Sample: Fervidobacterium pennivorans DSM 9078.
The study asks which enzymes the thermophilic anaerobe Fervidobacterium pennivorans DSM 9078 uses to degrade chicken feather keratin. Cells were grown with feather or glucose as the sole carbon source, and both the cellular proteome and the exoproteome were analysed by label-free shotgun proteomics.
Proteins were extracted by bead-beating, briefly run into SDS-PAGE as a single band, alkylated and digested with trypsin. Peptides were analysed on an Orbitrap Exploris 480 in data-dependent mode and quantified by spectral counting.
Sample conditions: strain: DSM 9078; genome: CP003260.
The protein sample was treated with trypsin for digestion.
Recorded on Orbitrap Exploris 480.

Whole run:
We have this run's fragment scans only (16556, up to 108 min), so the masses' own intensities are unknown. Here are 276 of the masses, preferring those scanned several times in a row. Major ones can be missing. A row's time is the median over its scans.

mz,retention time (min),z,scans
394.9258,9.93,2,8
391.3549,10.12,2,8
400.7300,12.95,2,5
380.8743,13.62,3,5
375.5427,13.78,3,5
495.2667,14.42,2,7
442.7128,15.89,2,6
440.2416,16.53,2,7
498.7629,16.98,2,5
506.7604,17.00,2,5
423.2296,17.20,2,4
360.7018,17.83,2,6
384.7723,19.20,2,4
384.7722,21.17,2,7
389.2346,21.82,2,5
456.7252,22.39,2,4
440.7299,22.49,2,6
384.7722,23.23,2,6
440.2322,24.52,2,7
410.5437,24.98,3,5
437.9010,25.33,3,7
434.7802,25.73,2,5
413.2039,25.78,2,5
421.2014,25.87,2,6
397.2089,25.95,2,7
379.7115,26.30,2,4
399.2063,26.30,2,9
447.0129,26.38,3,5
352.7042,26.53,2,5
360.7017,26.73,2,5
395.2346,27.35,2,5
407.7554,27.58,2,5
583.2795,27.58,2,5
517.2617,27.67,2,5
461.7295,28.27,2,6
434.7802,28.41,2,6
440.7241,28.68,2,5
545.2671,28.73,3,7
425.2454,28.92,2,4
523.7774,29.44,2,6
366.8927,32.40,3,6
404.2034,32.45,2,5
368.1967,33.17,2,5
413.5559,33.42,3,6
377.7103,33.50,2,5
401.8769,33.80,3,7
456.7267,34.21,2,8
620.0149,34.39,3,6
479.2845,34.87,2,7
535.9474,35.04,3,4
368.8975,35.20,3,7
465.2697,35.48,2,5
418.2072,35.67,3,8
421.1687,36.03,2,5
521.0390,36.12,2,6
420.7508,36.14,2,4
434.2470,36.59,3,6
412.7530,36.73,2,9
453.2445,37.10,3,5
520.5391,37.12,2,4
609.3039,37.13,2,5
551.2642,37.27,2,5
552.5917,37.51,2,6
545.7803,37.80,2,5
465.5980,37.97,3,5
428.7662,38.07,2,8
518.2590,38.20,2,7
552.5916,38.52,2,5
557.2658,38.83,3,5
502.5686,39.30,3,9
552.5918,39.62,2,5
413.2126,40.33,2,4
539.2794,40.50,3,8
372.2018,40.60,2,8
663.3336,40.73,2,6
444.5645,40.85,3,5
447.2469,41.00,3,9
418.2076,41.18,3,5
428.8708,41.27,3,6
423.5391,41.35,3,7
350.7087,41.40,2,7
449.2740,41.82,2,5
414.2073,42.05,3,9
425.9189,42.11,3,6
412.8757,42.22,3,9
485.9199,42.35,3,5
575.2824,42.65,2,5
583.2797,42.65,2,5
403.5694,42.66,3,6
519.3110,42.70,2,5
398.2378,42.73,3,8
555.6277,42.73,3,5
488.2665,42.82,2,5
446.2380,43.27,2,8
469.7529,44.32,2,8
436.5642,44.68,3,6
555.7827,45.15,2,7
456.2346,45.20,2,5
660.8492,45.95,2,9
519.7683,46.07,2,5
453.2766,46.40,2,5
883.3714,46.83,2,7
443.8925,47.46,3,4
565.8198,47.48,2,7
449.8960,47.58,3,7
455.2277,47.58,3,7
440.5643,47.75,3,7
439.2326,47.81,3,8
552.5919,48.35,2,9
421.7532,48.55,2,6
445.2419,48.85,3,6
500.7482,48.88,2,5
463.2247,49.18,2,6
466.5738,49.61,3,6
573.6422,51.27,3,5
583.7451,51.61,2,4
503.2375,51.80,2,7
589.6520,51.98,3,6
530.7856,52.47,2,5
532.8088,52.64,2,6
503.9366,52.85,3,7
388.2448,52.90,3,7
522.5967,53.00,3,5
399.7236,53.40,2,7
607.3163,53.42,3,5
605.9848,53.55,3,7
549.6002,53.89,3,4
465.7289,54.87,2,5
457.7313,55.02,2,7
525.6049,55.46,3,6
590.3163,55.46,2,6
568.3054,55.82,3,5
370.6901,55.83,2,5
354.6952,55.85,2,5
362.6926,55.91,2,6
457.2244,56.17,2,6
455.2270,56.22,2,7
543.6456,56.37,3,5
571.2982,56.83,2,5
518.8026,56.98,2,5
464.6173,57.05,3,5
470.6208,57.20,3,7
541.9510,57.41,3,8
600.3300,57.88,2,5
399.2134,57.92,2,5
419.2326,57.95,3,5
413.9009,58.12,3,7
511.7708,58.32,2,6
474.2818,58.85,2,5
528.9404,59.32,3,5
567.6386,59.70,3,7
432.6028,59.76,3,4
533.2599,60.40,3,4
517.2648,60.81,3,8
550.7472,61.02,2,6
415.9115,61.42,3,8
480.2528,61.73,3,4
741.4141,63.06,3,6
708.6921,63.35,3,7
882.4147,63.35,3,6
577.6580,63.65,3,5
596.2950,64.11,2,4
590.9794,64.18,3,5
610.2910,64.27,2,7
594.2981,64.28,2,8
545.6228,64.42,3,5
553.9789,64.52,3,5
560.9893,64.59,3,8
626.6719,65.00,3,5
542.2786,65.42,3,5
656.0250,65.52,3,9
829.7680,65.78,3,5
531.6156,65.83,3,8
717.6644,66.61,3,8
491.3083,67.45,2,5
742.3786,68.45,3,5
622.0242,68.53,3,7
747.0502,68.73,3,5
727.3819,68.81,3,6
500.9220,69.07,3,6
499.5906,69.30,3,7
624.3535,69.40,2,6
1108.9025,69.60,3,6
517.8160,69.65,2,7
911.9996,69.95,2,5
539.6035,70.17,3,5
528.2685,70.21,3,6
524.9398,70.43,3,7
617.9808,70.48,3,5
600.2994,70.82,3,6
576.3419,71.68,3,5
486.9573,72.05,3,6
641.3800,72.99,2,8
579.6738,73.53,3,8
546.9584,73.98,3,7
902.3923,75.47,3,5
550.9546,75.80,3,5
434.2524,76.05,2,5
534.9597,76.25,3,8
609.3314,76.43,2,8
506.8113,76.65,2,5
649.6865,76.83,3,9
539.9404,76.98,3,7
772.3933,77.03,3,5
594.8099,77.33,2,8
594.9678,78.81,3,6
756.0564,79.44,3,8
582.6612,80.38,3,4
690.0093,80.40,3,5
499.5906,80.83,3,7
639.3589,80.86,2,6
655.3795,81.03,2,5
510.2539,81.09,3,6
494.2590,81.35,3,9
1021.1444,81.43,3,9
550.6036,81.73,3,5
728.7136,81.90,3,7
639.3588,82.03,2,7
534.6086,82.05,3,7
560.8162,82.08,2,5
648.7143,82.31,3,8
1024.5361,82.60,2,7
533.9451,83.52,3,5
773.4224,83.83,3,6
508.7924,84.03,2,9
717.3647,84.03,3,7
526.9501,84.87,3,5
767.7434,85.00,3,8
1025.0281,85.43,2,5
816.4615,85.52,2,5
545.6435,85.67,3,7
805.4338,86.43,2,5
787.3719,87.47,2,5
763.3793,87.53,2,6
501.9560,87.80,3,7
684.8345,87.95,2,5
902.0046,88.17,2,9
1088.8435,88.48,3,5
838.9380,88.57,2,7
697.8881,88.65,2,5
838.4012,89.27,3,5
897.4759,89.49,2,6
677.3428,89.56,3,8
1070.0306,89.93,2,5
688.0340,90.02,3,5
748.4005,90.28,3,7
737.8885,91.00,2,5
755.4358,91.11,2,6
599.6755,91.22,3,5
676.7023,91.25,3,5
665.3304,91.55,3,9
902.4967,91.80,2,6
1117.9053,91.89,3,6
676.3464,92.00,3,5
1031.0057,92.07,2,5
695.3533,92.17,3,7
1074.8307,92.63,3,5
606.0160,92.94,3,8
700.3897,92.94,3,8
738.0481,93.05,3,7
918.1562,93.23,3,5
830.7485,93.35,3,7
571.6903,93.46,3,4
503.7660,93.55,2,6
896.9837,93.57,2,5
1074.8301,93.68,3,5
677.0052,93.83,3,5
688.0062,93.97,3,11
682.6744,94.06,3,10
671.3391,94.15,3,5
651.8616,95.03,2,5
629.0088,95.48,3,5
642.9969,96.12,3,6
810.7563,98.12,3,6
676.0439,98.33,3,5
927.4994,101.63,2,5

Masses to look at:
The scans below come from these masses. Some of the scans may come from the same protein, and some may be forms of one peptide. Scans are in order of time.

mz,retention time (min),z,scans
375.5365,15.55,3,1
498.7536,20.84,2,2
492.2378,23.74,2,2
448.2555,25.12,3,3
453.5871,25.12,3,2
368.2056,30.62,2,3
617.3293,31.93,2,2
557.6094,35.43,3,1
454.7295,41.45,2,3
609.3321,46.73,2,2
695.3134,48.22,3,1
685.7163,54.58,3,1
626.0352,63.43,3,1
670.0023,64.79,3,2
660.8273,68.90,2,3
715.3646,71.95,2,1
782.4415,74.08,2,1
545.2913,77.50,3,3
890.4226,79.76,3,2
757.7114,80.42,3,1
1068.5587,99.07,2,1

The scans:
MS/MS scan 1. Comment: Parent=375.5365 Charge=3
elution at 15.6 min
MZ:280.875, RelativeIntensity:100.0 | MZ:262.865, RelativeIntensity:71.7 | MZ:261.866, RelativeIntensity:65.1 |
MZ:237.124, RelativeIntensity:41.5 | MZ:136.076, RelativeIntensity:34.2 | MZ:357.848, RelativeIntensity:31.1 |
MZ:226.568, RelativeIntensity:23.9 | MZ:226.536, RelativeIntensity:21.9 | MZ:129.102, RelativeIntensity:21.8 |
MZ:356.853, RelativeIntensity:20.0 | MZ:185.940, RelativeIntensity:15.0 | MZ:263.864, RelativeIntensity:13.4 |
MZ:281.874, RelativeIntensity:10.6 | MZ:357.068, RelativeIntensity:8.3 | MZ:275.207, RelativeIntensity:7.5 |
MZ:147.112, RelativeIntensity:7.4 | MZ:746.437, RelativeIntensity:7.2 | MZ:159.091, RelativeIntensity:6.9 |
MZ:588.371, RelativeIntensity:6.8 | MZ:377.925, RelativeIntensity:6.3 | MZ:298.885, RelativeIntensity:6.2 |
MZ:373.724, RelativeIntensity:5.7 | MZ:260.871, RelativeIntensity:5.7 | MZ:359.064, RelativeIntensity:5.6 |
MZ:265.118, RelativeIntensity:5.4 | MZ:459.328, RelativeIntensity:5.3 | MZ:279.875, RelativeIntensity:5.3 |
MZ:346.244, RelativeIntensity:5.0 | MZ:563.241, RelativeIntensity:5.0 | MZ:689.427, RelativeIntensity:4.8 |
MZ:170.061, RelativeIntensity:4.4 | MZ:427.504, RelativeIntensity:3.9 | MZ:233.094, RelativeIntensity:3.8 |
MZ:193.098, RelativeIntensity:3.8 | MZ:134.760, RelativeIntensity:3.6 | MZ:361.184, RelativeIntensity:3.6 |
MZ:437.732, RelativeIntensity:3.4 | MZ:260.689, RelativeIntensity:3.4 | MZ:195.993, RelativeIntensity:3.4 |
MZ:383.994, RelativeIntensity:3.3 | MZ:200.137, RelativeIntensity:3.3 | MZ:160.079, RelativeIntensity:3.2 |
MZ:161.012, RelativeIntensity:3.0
Explained peaks: y1-H2O (129.102), imm. Y (136.076), y1 (147.112), a2 (237.124), b2 (265.118), y2 (275.207), y3 (346.244), y7 2+ (373.724), y4 (459.328), y5 (588.371), y7 (746.437)
Putative IDs:
1. TYNGTELAKK, probability 99%
From: CBM20 domain-containing protein (Ferpe_1782, H9UE92)

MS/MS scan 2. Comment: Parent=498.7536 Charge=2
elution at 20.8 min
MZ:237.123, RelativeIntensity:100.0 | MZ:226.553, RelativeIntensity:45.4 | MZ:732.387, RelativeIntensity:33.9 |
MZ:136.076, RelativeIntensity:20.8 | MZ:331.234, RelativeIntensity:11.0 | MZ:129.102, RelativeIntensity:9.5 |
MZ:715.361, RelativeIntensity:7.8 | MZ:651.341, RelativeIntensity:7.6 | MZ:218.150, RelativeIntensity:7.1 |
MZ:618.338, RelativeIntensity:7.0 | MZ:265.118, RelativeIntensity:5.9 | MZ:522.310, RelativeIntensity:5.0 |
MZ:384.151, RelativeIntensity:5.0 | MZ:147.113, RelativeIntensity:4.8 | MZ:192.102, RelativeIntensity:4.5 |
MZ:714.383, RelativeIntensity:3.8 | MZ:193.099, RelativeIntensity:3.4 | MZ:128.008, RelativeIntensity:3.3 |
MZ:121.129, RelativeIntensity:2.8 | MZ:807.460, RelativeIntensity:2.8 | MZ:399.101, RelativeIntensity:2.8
Relative to scan 1, the neutral mass is about 128.10 Da lighter. The peaks in common include scan 1's b2 and y1. Shifted by that mass: that scan's y3 to 218.150 (y2 here), y4 to 331.234 (y3 here), y7 to 618.338 (y6 here).
Explained peaks: y1-H2O (129.102), imm. Y (136.076), y1 (147.113), y2 (218.150), a2 (237.123), b2 (265.118), y3 (331.234), y6 (618.338), y7-H2O (714.383), y7-NH3 (715.361), y7 (732.387)
Putative IDs:
1. TYNGTELAK, probability 99%
From: CBM20 domain-containing protein (Ferpe_1782, H9UE92)

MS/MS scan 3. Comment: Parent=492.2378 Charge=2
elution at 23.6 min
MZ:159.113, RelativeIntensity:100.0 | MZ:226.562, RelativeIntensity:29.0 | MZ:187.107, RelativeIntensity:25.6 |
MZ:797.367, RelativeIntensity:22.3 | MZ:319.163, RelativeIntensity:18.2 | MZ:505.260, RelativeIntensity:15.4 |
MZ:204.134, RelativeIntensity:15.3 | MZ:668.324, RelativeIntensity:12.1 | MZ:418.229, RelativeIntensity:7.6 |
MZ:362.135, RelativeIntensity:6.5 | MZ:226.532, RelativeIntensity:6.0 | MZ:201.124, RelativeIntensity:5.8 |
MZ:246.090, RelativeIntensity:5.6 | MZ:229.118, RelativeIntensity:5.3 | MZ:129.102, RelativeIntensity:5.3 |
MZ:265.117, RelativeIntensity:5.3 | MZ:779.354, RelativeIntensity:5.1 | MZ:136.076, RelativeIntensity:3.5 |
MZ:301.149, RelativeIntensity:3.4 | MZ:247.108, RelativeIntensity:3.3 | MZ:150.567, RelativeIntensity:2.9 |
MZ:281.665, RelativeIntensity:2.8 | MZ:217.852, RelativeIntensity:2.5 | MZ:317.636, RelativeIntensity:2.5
Explained peaks: y1-H2O (129.102), imm. Y (136.076), a2 (159.113), b2 (187.107), int(VE-CO) (201.124), y2 (204.134), int(VE) (229.118), y3-H2O (301.149), y3 (319.163), y4 (418.229), y5 (505.260), y6 (668.324), y7-H2O (779.354), y7 (797.367)
Putative IDs:
1. SVEYSVDGK, probability 99%
From: CBM20 domain-containing protein (Ferpe_1782, H9UE92)

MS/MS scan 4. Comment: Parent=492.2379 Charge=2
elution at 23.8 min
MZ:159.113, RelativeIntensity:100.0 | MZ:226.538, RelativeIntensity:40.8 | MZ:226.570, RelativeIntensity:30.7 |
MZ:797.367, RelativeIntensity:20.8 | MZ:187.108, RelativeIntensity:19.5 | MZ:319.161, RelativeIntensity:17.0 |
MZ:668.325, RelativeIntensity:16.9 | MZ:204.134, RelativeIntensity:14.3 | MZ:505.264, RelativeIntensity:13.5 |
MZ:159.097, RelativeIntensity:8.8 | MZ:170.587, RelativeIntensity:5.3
Same precursor as scan 3 and at about the same time. Shared peaks include that scan's b2, y2, y3, y5, y6 and y7.
Explained peaks: a2 (159.113), b2 (187.108), y2 (204.134), y3 (319.161), y5 (505.264), y6 (668.325), y7 (797.367)
Putative IDs:
1. SVEYSVDGK, probability 99%
From: CBM20 domain-containing protein (Ferpe_1782, H9UE92)

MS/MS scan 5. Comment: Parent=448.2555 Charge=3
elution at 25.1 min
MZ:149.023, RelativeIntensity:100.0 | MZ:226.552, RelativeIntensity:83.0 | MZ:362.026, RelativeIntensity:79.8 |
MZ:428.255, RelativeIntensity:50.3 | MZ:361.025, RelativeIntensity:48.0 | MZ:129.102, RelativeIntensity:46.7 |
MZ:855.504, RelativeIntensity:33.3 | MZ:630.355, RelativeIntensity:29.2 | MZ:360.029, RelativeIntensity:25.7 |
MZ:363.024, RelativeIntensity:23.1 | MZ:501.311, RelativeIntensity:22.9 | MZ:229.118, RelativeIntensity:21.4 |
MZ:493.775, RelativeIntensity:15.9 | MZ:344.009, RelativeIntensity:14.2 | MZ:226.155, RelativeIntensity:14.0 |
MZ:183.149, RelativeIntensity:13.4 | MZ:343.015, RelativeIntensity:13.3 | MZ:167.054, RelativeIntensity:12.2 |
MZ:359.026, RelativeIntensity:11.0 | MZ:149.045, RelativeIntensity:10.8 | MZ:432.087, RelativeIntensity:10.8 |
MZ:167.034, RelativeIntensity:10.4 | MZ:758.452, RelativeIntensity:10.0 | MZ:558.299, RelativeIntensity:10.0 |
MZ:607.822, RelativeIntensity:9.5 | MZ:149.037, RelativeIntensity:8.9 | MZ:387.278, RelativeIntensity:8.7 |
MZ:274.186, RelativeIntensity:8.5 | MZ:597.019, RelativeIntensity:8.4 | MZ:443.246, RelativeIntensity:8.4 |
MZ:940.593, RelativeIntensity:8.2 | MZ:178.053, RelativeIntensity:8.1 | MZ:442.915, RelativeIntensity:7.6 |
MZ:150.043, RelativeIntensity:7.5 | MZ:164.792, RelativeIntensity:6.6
Explained peaks: y2 (274.186), y7 2+ (428.255), y8 2+ (493.775), y4 (501.311), y9 2+ (558.299), y10 2+ (607.822), y5 (630.355), y6 (758.452), y7 (855.504)
Putative IDs:
1. KVEMPKENIVR, probability 99%
From: CBM20 domain-containing protein (Ferpe_1782, H9UE92)

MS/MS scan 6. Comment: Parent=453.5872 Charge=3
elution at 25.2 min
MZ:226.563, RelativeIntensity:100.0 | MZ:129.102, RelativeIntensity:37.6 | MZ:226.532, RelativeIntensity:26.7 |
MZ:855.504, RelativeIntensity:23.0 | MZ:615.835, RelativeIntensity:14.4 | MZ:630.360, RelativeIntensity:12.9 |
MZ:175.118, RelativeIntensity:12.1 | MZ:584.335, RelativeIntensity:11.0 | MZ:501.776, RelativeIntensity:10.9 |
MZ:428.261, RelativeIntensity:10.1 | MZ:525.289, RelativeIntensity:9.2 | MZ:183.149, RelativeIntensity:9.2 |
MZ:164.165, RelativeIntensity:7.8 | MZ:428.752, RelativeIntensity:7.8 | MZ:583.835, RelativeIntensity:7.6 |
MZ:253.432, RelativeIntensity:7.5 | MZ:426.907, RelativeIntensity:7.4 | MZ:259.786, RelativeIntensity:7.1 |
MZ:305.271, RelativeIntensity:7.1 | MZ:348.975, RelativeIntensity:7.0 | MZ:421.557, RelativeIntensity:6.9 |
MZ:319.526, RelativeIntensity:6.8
Relative to scan 5, the neutral mass is about 16.00 Da heavier. Recurring here: that scan's y5, y7 and y7 2+. Moved by the same mass, divided by the ion's charge: scan 5's y8 2+ to 501.776, y10 2+ to 615.835.
Explained peaks: y1 (175.118), y7 2+ (428.261), y8 2+ (501.776), y10-CH4SO 2+ (583.835), y10 2+ (615.835), y5 (630.360), y7 (855.504)
Putative IDs:
1. KVEM[+15.9949]PKENIVR, probability 99%
From: CBM20 domain-containing protein (Ferpe_1782, H9UE92)

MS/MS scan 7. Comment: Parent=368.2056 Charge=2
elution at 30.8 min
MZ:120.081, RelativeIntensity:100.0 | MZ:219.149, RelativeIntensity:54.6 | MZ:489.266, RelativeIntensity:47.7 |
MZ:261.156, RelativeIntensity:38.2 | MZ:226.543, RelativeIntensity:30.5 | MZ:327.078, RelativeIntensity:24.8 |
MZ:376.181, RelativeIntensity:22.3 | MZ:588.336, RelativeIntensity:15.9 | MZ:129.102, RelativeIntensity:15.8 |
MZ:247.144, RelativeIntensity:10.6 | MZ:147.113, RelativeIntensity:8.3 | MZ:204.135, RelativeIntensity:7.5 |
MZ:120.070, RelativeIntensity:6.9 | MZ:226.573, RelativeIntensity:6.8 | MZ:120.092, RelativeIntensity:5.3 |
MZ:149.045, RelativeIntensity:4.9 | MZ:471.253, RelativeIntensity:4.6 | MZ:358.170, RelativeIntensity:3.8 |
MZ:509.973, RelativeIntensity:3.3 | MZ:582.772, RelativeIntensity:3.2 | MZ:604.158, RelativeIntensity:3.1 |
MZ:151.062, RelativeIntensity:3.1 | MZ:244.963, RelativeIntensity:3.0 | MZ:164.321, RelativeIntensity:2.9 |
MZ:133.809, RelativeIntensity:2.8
Explained peaks: imm. F (120.081), y1-H2O (129.102), y1 (147.113), y2 (204.135), a2 (219.149), b2 (247.144), y3 (261.156), y4-H2O (358.170), y4 (376.181), y5-H2O (471.253), y5 (489.266), y6 (588.336)
Putative IDs:
1. FVIDGGK, probability 99%
From: CBM20 domain-containing protein (Ferpe_1782, H9UE92)

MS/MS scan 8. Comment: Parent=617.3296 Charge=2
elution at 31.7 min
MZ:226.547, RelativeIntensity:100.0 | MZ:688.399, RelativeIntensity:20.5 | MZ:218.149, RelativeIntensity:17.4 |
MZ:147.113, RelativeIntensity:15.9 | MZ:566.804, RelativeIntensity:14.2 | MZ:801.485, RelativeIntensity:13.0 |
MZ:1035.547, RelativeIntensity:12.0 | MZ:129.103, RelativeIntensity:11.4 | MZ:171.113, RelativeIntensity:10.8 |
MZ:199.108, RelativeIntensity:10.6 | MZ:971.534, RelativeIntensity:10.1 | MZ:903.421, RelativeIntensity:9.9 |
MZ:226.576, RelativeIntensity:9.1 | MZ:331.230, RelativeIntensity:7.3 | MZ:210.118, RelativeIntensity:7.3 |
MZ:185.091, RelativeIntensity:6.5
Explained peaks: y1-H2O (129.103), y1 (147.113), a2 (171.113), int(PS) (185.091), b2 (199.108), y2 (218.149), y3 (331.230), y11 2+ (566.804), y7 (688.399), y8 (801.485), b9 (903.421), y10 (1035.547)
Putative IDs:
1. TPSM[+15.9949]ISGNVIAK, probability 99%
From: CBM20 domain-containing protein (Ferpe_1782, H9UE92)

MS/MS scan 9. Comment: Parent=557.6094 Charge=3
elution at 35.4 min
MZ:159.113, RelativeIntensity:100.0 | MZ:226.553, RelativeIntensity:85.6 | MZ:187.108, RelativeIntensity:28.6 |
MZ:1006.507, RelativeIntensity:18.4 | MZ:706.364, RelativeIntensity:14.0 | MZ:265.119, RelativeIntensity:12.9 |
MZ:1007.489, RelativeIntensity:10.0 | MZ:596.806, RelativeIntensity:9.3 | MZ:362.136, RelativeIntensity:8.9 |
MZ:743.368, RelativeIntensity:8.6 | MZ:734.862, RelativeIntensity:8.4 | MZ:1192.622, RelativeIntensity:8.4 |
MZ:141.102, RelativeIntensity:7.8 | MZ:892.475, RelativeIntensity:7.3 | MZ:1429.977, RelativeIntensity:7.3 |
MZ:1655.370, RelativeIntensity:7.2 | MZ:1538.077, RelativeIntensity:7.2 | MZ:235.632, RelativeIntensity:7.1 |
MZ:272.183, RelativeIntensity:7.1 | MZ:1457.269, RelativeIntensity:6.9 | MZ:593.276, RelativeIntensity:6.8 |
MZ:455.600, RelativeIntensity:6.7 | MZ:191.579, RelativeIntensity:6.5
Explained peaks: a2 (159.113), b2 (187.108), y5 (593.276), y11 2+ (596.806), y6 (706.364), y9 (1006.507)
Putative IDs:
1. SVEYSVDGKLTDTEK, probability 90%
From: CBM20 domain-containing protein (Ferpe_1782, H9UE92)

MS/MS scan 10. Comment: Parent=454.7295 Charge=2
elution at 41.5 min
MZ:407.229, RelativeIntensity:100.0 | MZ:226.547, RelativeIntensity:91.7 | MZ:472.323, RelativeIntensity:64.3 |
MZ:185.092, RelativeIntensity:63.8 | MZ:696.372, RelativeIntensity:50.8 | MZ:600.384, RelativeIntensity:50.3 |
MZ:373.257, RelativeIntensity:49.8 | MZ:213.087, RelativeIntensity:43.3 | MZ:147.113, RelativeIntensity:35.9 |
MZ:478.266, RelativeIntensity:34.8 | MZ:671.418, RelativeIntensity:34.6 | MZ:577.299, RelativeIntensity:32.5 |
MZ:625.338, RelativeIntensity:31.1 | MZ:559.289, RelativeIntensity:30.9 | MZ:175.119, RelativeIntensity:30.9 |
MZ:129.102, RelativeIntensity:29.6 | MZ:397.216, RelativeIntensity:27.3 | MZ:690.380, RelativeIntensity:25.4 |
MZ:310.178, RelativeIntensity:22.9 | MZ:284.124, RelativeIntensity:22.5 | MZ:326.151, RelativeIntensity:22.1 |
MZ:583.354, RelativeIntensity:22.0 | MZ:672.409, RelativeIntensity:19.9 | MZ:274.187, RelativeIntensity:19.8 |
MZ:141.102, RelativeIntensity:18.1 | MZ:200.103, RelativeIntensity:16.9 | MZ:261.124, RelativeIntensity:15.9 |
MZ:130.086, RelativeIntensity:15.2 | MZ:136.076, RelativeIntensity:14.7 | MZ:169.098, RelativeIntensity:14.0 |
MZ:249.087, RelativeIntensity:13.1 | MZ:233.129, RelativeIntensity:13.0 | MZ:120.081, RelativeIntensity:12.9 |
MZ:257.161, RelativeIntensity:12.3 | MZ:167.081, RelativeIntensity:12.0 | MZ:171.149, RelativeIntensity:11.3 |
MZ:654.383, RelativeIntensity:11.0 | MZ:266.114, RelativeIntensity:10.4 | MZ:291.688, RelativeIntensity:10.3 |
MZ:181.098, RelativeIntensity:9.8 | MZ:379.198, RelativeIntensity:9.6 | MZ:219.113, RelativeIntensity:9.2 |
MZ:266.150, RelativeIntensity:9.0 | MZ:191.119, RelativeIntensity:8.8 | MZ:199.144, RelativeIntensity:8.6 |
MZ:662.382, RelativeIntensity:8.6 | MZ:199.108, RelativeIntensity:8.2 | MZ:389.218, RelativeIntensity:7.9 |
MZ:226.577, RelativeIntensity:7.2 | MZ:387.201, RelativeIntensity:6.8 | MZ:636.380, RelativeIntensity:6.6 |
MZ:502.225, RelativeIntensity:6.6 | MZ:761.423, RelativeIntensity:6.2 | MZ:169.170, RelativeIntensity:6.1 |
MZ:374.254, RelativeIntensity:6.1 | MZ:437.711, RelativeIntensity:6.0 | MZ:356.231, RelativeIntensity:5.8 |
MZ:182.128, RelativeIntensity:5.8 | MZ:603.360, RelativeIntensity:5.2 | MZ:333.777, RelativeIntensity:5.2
Explained peaks: imm. F (120.081), y1-H2O (129.102), y1-NH3 (130.086), imm. Y (136.076), y1 (147.113), a2 (185.092), b2 (213.087), b3-H2O (266.114), b3 (284.124), y2 (310.178), int(PAFA) (387.201), y3-H2O (389.218), y7 2+ (397.216), y3 (407.229), y4 (478.266), b5 (502.225), y5 (625.338), y6 (696.372)
Putative IDs:
1. DPAFAPYK, probability 99%
From: CBM20 domain-containing protein (Ferpe_1782, H9UE92)
Probable co-eluting peptide: KYSPTIAQVVVR (3+, m/z 454.27): y1 (175.119), y2 (274.187), y3 (373.257), b3 (379.198), y4 (472.323), b5 (577.299), y5 (600.384), y6 (671.418), b6 (690.380), b7 (761.423)

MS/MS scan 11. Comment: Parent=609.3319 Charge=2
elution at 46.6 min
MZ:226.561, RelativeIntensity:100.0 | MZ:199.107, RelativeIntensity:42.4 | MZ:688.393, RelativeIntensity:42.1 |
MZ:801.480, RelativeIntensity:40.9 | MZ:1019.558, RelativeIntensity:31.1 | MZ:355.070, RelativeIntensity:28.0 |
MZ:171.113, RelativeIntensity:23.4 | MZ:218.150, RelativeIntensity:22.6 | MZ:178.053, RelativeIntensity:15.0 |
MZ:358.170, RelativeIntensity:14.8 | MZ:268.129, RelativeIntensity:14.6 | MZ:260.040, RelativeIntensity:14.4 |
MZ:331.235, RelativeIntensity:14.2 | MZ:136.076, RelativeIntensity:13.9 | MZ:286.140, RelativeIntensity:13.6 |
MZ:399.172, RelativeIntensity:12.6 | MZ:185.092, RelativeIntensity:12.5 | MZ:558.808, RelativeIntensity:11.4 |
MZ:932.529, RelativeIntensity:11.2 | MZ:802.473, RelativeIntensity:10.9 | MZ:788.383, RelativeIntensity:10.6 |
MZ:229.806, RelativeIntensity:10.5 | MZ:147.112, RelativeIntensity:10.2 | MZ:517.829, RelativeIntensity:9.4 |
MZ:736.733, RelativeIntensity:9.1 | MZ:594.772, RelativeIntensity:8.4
Compared with scan 8, the neutral mass is about 16.00 Da lighter. Recurring here: that scan's b2, y1, y2, y3, y7 and y8. Moved by the same mass, divided by the ion's charge: scan 8's y10 to 1019.558, y11 2+ to 558.808.
Explained peaks: y1 (147.112), a2 (171.113), int(PS) (185.092), b2 (199.107), y2 (218.150), b3-H2O (268.129), b3 (286.140), y3 (331.235), int(SGNV) (358.170), b4-H2O (399.172), y11 2+ (558.808), y7 (688.393), y8 (801.480), y9 (932.529), y10 (1019.558)
Putative IDs:
1. TPSMISGNVIAK, probability 99%
From: CBM20 domain-containing protein (Ferpe_1782, H9UE92)

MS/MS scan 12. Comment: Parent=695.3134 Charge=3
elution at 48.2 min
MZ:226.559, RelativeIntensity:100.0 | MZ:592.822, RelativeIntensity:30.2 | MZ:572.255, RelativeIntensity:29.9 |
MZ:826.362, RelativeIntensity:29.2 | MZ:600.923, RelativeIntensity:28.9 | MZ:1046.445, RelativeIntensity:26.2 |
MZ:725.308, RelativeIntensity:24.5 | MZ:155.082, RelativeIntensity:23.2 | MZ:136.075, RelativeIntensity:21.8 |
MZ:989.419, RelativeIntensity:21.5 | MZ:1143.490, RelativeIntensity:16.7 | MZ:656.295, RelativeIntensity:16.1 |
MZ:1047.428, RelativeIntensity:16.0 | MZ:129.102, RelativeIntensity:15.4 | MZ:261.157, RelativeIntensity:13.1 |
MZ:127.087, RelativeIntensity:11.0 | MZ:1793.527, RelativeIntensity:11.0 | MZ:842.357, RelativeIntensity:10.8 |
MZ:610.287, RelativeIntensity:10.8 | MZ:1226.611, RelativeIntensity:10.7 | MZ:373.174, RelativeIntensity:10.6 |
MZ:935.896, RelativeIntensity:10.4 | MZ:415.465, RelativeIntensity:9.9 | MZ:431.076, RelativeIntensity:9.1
Explained peaks: y1-H2O (129.102), imm. Y (136.075), y3 (261.157), int(KED) (373.174), y11 2+ (572.255), y6 (610.287), y7 (725.308), y8 (826.362), y9 (989.419), y10 (1046.445), y11 (1143.490)
Putative IDs:
1. VWKEDPDAPGYTDDSFGGK, probability 90%
From: CBM20 domain-containing protein (Ferpe_1782, H9UE92)

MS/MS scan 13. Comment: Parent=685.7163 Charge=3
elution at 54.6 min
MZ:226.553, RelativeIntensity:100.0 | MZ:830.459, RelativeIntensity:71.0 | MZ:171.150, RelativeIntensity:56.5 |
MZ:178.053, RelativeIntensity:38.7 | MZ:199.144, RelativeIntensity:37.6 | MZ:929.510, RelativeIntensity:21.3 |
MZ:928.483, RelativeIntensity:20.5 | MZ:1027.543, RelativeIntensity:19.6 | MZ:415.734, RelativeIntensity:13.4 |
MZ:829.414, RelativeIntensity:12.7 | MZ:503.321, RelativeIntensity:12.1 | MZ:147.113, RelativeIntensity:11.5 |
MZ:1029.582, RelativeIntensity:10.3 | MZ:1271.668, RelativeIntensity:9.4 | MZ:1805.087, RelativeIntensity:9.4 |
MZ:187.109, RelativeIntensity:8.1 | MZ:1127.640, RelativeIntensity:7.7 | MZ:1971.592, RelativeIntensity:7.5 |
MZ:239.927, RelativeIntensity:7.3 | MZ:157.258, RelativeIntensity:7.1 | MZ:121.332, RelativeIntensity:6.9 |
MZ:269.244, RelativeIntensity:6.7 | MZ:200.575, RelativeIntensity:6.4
Explained peaks: y1 (147.113), a2 (171.150), int(VS) (187.109), b2 (199.144), y8 2+ (415.734), y5 (503.321), y8 (830.459), b10 (1027.543), y12 (1271.668)
Putative IDs:
1. VVVSVDGKDQVVPTEGVTVK, probability 90%
From: CBM20 domain-containing protein (Ferpe_1782, H9UE92)

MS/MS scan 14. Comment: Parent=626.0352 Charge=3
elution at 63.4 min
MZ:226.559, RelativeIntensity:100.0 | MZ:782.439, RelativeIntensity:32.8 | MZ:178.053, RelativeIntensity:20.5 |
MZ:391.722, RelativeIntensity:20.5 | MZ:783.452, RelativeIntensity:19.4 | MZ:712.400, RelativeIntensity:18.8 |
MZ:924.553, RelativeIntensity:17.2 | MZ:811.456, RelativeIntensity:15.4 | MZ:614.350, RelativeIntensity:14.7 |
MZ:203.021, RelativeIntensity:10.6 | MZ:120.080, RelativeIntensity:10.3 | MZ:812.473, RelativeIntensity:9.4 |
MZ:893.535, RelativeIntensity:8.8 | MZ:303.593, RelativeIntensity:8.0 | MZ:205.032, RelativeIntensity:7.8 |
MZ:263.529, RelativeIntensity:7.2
Explained peaks: y8 2+ (391.722), y6 (614.350), b7 (712.400), y8 (782.439), b8 (811.456), b9 (924.553)
Putative IDs:
1. ALKDGNLVIVAPAPEIAGK, probability 90%
From: CBM20 domain-containing protein (Ferpe_1782, H9UE92)

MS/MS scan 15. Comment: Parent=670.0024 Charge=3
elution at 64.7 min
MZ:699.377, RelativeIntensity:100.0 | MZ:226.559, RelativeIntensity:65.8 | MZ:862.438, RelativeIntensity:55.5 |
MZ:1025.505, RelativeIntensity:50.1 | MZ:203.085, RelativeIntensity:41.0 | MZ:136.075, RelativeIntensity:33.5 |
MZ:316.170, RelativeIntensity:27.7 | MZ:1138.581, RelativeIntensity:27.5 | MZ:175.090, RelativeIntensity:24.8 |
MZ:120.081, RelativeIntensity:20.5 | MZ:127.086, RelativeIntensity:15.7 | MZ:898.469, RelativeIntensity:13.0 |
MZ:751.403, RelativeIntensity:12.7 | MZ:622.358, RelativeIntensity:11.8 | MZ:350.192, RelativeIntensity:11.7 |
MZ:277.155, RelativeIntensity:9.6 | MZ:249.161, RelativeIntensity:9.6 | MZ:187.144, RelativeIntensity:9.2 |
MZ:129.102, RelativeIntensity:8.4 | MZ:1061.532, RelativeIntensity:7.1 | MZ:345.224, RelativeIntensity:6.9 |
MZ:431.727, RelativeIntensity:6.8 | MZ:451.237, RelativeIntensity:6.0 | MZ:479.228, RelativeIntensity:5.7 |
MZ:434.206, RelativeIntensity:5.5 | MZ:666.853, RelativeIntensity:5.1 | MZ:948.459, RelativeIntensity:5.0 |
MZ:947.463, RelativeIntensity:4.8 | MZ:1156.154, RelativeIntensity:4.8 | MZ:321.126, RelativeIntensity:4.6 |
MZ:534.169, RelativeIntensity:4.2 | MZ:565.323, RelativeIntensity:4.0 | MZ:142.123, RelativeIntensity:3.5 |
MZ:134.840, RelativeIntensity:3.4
Explained peaks: imm. F (120.081), y1-H2O (129.102), imm. Y (136.075), a2 (187.144), y2-NH3 (277.155), y6 (622.358), y7 (751.403), y8 (898.469), b9 (947.463), b9 13C (948.459), y9 (1061.532)
Putative IDs:
1. LTDTEKSTAYFEGTGIFK, probability 60%
From: CBM20 domain-containing protein (Ferpe_1782, H9UE92), if the peptide is right
Probable co-eluting peptide: AMLYYPQELGR (2+, m/z 670.84): b2 (203.085), b3 (316.170), y3 (345.224), y6 (699.377), y7 (862.438), y8 (1025.505)

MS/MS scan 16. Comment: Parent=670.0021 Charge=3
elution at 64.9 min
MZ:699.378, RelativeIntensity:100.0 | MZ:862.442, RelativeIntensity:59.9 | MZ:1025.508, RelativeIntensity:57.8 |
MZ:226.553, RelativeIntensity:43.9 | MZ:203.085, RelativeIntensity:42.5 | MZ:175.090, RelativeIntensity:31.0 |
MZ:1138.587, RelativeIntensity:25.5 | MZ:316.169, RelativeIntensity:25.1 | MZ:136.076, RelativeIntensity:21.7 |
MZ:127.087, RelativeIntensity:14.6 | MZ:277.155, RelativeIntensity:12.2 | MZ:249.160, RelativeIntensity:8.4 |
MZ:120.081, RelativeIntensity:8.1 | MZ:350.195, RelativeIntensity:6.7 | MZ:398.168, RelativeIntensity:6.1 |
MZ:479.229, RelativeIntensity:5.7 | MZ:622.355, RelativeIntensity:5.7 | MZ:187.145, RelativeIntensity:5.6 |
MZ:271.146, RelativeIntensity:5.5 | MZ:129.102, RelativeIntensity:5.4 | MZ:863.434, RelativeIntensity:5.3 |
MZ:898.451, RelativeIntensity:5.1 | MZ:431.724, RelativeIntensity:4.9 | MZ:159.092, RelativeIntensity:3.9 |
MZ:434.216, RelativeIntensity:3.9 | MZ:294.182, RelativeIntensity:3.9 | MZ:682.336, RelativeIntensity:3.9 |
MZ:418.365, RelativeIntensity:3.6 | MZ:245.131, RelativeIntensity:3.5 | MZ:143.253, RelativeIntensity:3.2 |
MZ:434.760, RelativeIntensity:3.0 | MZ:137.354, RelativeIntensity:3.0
Explained peaks: imm. F (120.081), y1-H2O (129.102), imm. Y (136.076), a2 (187.145), y2-NH3 (277.155), y2 (294.182), y6 (622.355), y8 (898.451)
Putative IDs:
1. LTDTEKSTAYFEGTGIFK, probability 60%
From: CBM20 domain-containing protein (Ferpe_1782, H9UE92), if the peptide is right
Probable co-eluting peptide: AMLYYPQELGR (2+, m/z 670.84): b2 (203.085), b3 (316.169), b4 (479.229), y6 (699.378), y7 (862.442), y8 (1025.508), y9 (1138.587)

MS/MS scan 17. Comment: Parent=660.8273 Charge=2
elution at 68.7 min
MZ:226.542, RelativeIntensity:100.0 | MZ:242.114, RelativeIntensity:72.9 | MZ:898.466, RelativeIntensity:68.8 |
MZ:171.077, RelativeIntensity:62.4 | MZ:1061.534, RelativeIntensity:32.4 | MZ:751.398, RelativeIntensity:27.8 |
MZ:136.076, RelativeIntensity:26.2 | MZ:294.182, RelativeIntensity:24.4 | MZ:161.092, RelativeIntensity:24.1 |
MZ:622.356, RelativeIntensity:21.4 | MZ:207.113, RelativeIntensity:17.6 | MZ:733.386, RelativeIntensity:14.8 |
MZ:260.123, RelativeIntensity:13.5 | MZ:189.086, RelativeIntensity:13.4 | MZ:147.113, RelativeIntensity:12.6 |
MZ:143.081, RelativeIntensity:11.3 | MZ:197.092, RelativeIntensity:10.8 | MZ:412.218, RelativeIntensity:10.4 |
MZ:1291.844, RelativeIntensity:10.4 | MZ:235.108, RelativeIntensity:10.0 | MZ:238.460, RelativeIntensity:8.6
Explained peaks: imm. Y (136.076), y1 (147.113), a2 (161.092), b2-H2O (171.077), b2 (189.086), int(AY-CO) (207.113), int(AY) (235.108), b3-H2O (242.114), b3 (260.123), y2 (294.182), y6 (622.356), y7-H2O (733.386), y7 (751.398), y8 (898.466), y9 (1061.534)
Putative IDs:
1. STAYFEGTGIFK, probability 99%
From: CBM20 domain-containing protein (Ferpe_1782, H9UE92)

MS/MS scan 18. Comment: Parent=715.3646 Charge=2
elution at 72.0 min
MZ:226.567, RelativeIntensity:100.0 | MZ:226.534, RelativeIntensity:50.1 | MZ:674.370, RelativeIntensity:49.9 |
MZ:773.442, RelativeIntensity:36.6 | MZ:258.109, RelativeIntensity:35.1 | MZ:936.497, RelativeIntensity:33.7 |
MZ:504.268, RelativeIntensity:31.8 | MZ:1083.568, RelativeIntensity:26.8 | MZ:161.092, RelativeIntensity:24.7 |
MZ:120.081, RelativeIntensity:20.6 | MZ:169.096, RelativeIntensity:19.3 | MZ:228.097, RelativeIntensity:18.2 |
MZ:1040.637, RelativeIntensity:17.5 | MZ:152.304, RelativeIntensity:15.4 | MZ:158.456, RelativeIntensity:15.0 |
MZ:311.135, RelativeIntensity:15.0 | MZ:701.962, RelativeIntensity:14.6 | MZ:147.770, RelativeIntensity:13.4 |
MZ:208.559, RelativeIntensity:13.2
Explained peaks: imm. F (120.081), a2 (161.092), b3-H2O (258.109), int(FY) (311.135), y4 (504.268), y6 (674.370), y7 (773.442), y8 (936.497), y9 (1083.568)
Putative IDs:
1. TSSAFYVAVELDK, probability 90%
From: CBM20 domain-containing protein (Ferpe_1782, H9UE92)

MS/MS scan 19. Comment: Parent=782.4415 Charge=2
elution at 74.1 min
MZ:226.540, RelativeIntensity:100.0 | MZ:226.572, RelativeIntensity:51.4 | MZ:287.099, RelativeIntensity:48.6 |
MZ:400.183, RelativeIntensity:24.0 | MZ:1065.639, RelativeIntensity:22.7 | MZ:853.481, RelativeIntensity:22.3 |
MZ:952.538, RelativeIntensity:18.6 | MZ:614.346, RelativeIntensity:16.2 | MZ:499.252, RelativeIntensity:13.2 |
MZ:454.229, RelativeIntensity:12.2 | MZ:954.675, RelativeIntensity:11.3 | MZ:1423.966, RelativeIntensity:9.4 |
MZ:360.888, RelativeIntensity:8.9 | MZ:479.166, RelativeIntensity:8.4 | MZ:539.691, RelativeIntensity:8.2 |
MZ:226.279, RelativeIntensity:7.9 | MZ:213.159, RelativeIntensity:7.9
Relative to scan 14, the neutral mass is about 312.22 Da lighter. Shared peaks include scan 14's y6. Shifted by that mass: that scan's b7 to 400.183 (b4 here), b8 to 499.252 (b5 here).
Explained peaks: int(LV) (213.159), b3 (287.099), b4 (400.183), b5 (499.252), y6 (614.346), y9 (853.481), y10 (952.538), y11 (1065.639)
Putative IDs:
1. DGNLVIVAPAPEIAGK, probability 90%
From: CBM20 domain-containing protein (Ferpe_1782, H9UE92)

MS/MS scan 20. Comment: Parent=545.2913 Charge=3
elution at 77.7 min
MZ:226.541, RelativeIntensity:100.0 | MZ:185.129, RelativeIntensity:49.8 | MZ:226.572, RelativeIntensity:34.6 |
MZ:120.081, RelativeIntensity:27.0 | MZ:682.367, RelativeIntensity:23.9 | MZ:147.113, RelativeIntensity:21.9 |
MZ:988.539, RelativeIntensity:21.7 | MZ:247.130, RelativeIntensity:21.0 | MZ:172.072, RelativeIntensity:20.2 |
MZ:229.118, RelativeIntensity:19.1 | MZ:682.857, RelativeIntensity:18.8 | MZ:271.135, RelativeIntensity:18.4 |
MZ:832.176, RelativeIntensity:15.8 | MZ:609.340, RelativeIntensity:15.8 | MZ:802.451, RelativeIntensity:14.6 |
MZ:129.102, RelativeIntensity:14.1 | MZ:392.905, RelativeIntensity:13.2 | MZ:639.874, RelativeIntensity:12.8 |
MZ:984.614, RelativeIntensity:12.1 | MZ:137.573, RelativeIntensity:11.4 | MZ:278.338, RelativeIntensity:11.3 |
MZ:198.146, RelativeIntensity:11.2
Explained peaks: imm. F (120.081), y1-H2O (129.102), y1 (147.113), b2 (172.072), b3 (271.135), y11 2+ (682.367), y7 (802.451), y8 (988.539)
Putative IDs:
1. NGVFEVWKEDGLLK, probability 90%
From: CBM20 domain-containing protein (Ferpe_1782, H9UE92)

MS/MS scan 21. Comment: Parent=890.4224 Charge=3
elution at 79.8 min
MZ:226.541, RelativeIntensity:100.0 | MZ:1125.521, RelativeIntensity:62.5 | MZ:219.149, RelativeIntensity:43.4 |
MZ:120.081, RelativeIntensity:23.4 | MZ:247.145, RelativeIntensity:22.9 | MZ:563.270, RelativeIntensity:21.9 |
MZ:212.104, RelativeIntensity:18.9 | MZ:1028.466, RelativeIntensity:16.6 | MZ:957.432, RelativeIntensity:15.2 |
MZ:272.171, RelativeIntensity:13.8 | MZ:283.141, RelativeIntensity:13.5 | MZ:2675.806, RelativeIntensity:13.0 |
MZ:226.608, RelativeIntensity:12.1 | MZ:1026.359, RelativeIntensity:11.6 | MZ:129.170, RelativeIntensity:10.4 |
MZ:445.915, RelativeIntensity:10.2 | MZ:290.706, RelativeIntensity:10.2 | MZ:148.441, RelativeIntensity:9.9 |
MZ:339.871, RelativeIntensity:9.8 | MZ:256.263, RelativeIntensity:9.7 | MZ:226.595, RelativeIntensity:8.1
Explained peaks: imm. F (120.081), int(PN) (212.104), a2 (219.149), b2 (247.145), int(PNA) (283.141), y11 2+ (563.270), y9 (957.432), y10 (1028.466), y11 (1125.521)
Putative IDs:
1. FVVDGKDWVTDPNAPAYVDDGFGGK, probability 60%
From: CBM20 domain-containing protein (Ferpe_1782, H9UE92), if the peptide is right

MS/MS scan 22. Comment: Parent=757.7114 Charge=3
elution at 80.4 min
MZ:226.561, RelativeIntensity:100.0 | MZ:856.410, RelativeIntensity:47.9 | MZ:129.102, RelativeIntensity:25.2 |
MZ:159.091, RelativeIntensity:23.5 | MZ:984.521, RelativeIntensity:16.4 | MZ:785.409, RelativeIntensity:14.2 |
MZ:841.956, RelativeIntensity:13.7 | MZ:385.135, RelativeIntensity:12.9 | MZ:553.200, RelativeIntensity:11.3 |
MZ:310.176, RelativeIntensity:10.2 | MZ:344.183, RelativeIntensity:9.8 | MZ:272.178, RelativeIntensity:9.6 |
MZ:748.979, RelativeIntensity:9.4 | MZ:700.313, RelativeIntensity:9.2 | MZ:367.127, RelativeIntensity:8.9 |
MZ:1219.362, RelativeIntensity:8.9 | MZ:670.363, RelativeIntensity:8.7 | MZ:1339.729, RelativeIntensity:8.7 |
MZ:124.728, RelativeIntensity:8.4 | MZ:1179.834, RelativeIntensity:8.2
Explained peaks: y1-H2O (129.102), imm. W (159.091), y2 (310.176), int(ITE) (344.183), b4-H2O (385.135), y11 2+ (670.363), b14 2+ (785.409), y14 2+ (841.956), y7 (856.410), y8 (984.521), y11 (1339.729)
Putative IDs:
1. EGDTWITELELKPGTYQYK, probability 90%
From: CBM20 domain-containing protein (Ferpe_1782, H9UE92)

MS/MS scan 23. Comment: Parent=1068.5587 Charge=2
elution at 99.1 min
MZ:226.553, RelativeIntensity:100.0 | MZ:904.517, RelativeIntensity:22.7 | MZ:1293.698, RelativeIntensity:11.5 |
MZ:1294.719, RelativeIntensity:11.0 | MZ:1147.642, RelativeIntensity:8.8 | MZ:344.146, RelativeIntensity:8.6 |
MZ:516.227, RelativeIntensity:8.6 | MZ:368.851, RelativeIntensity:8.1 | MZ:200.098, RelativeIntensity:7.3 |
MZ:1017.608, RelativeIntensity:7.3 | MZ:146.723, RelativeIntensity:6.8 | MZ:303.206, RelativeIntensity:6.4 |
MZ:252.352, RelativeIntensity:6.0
Explained peaks: y3 (303.206), int(VDE) (344.146), b5 (516.227), y8 (904.517), y9 (1017.608), y11 (1293.698)
Putative IDs:
1. TAVDEVVEFEIPYDIIGVK, probability 90%
From: CBM20 domain-containing protein (Ferpe_1782, H9UE92)

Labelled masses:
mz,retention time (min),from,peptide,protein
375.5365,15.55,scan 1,TYNGTELAKK,CBM20 domain-containing protein (H9UE92)
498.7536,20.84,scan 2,TYNGTELAK,CBM20 domain-containing protein (H9UE92)
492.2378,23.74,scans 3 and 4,SVEYSVDGK,CBM20 domain-containing protein (H9UE92)
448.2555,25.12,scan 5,KVEMPKENIVR,CBM20 domain-containing protein (H9UE92)
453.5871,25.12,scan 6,KVEM[+15.9949]PKENIVR,CBM20 domain-containing protein (H9UE92)
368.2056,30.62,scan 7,FVIDGGK,CBM20 domain-containing protein (H9UE92)
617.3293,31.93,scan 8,TPSM[+15.9949]ISGNVIAK,CBM20 domain-containing protein (H9UE92)
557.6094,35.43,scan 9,SVEYSVDGKLTDTEK,CBM20 domain-containing protein (H9UE92)
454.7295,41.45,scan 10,DPAFAPYK,CBM20 domain-containing protein (H9UE92)
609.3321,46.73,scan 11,TPSMISGNVIAK,CBM20 domain-containing protein (H9UE92)
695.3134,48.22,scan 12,VWKEDPDAPGYTDDSFGGK,CBM20 domain-containing protein (H9UE92)
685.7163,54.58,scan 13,VVVSVDGKDQVVPTEGVTVK,CBM20 domain-containing protein (H9UE92)
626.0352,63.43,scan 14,ALKDGNLVIVAPAPEIAGK,CBM20 domain-containing protein (H9UE92)
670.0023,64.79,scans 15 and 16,LTDTEKSTAYFEGTGIFK (uncertain),"CBM20 domain-containing protein (H9UE92), if the peptide is right"
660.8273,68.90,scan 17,STAYFEGTGIFK,CBM20 domain-containing protein (H9UE92)
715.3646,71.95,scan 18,TSSAFYVAVELDK,CBM20 domain-containing protein (H9UE92)
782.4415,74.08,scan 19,DGNLVIVAPAPEIAGK,CBM20 domain-containing protein (H9UE92)
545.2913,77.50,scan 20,NGVFEVWKEDGLLK,CBM20 domain-containing protein (H9UE92)
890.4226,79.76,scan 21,FVVDGKDWVTDPNAPAYVDDGFGGK (uncertain),"CBM20 domain-containing protein (H9UE92), if the peptide is right"
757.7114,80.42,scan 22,EGDTWITELELKPGTYQYK,CBM20 domain-containing protein (H9UE92)
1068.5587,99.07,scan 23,TAVDEVVEFEIPYDIIGVK,CBM20 domain-containing protein (H9UE92)

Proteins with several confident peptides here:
- Scans 1, 2, 3, 4, 5, 6, 7, 8, 9, 10, 11, 12, 13, 14, 17, 18, 19, 20, 22 and 23: 17 peptides of CBM20 domain-containing protein (Ferpe_1782, H9UE92). These scans cover residues 60-104, 111-129, 224-237, 251-288, 295-307, 335-344, 382-400, 409-440 and 459-466 of its 664 residues. Scans 15, 16 and 21 may belong here too.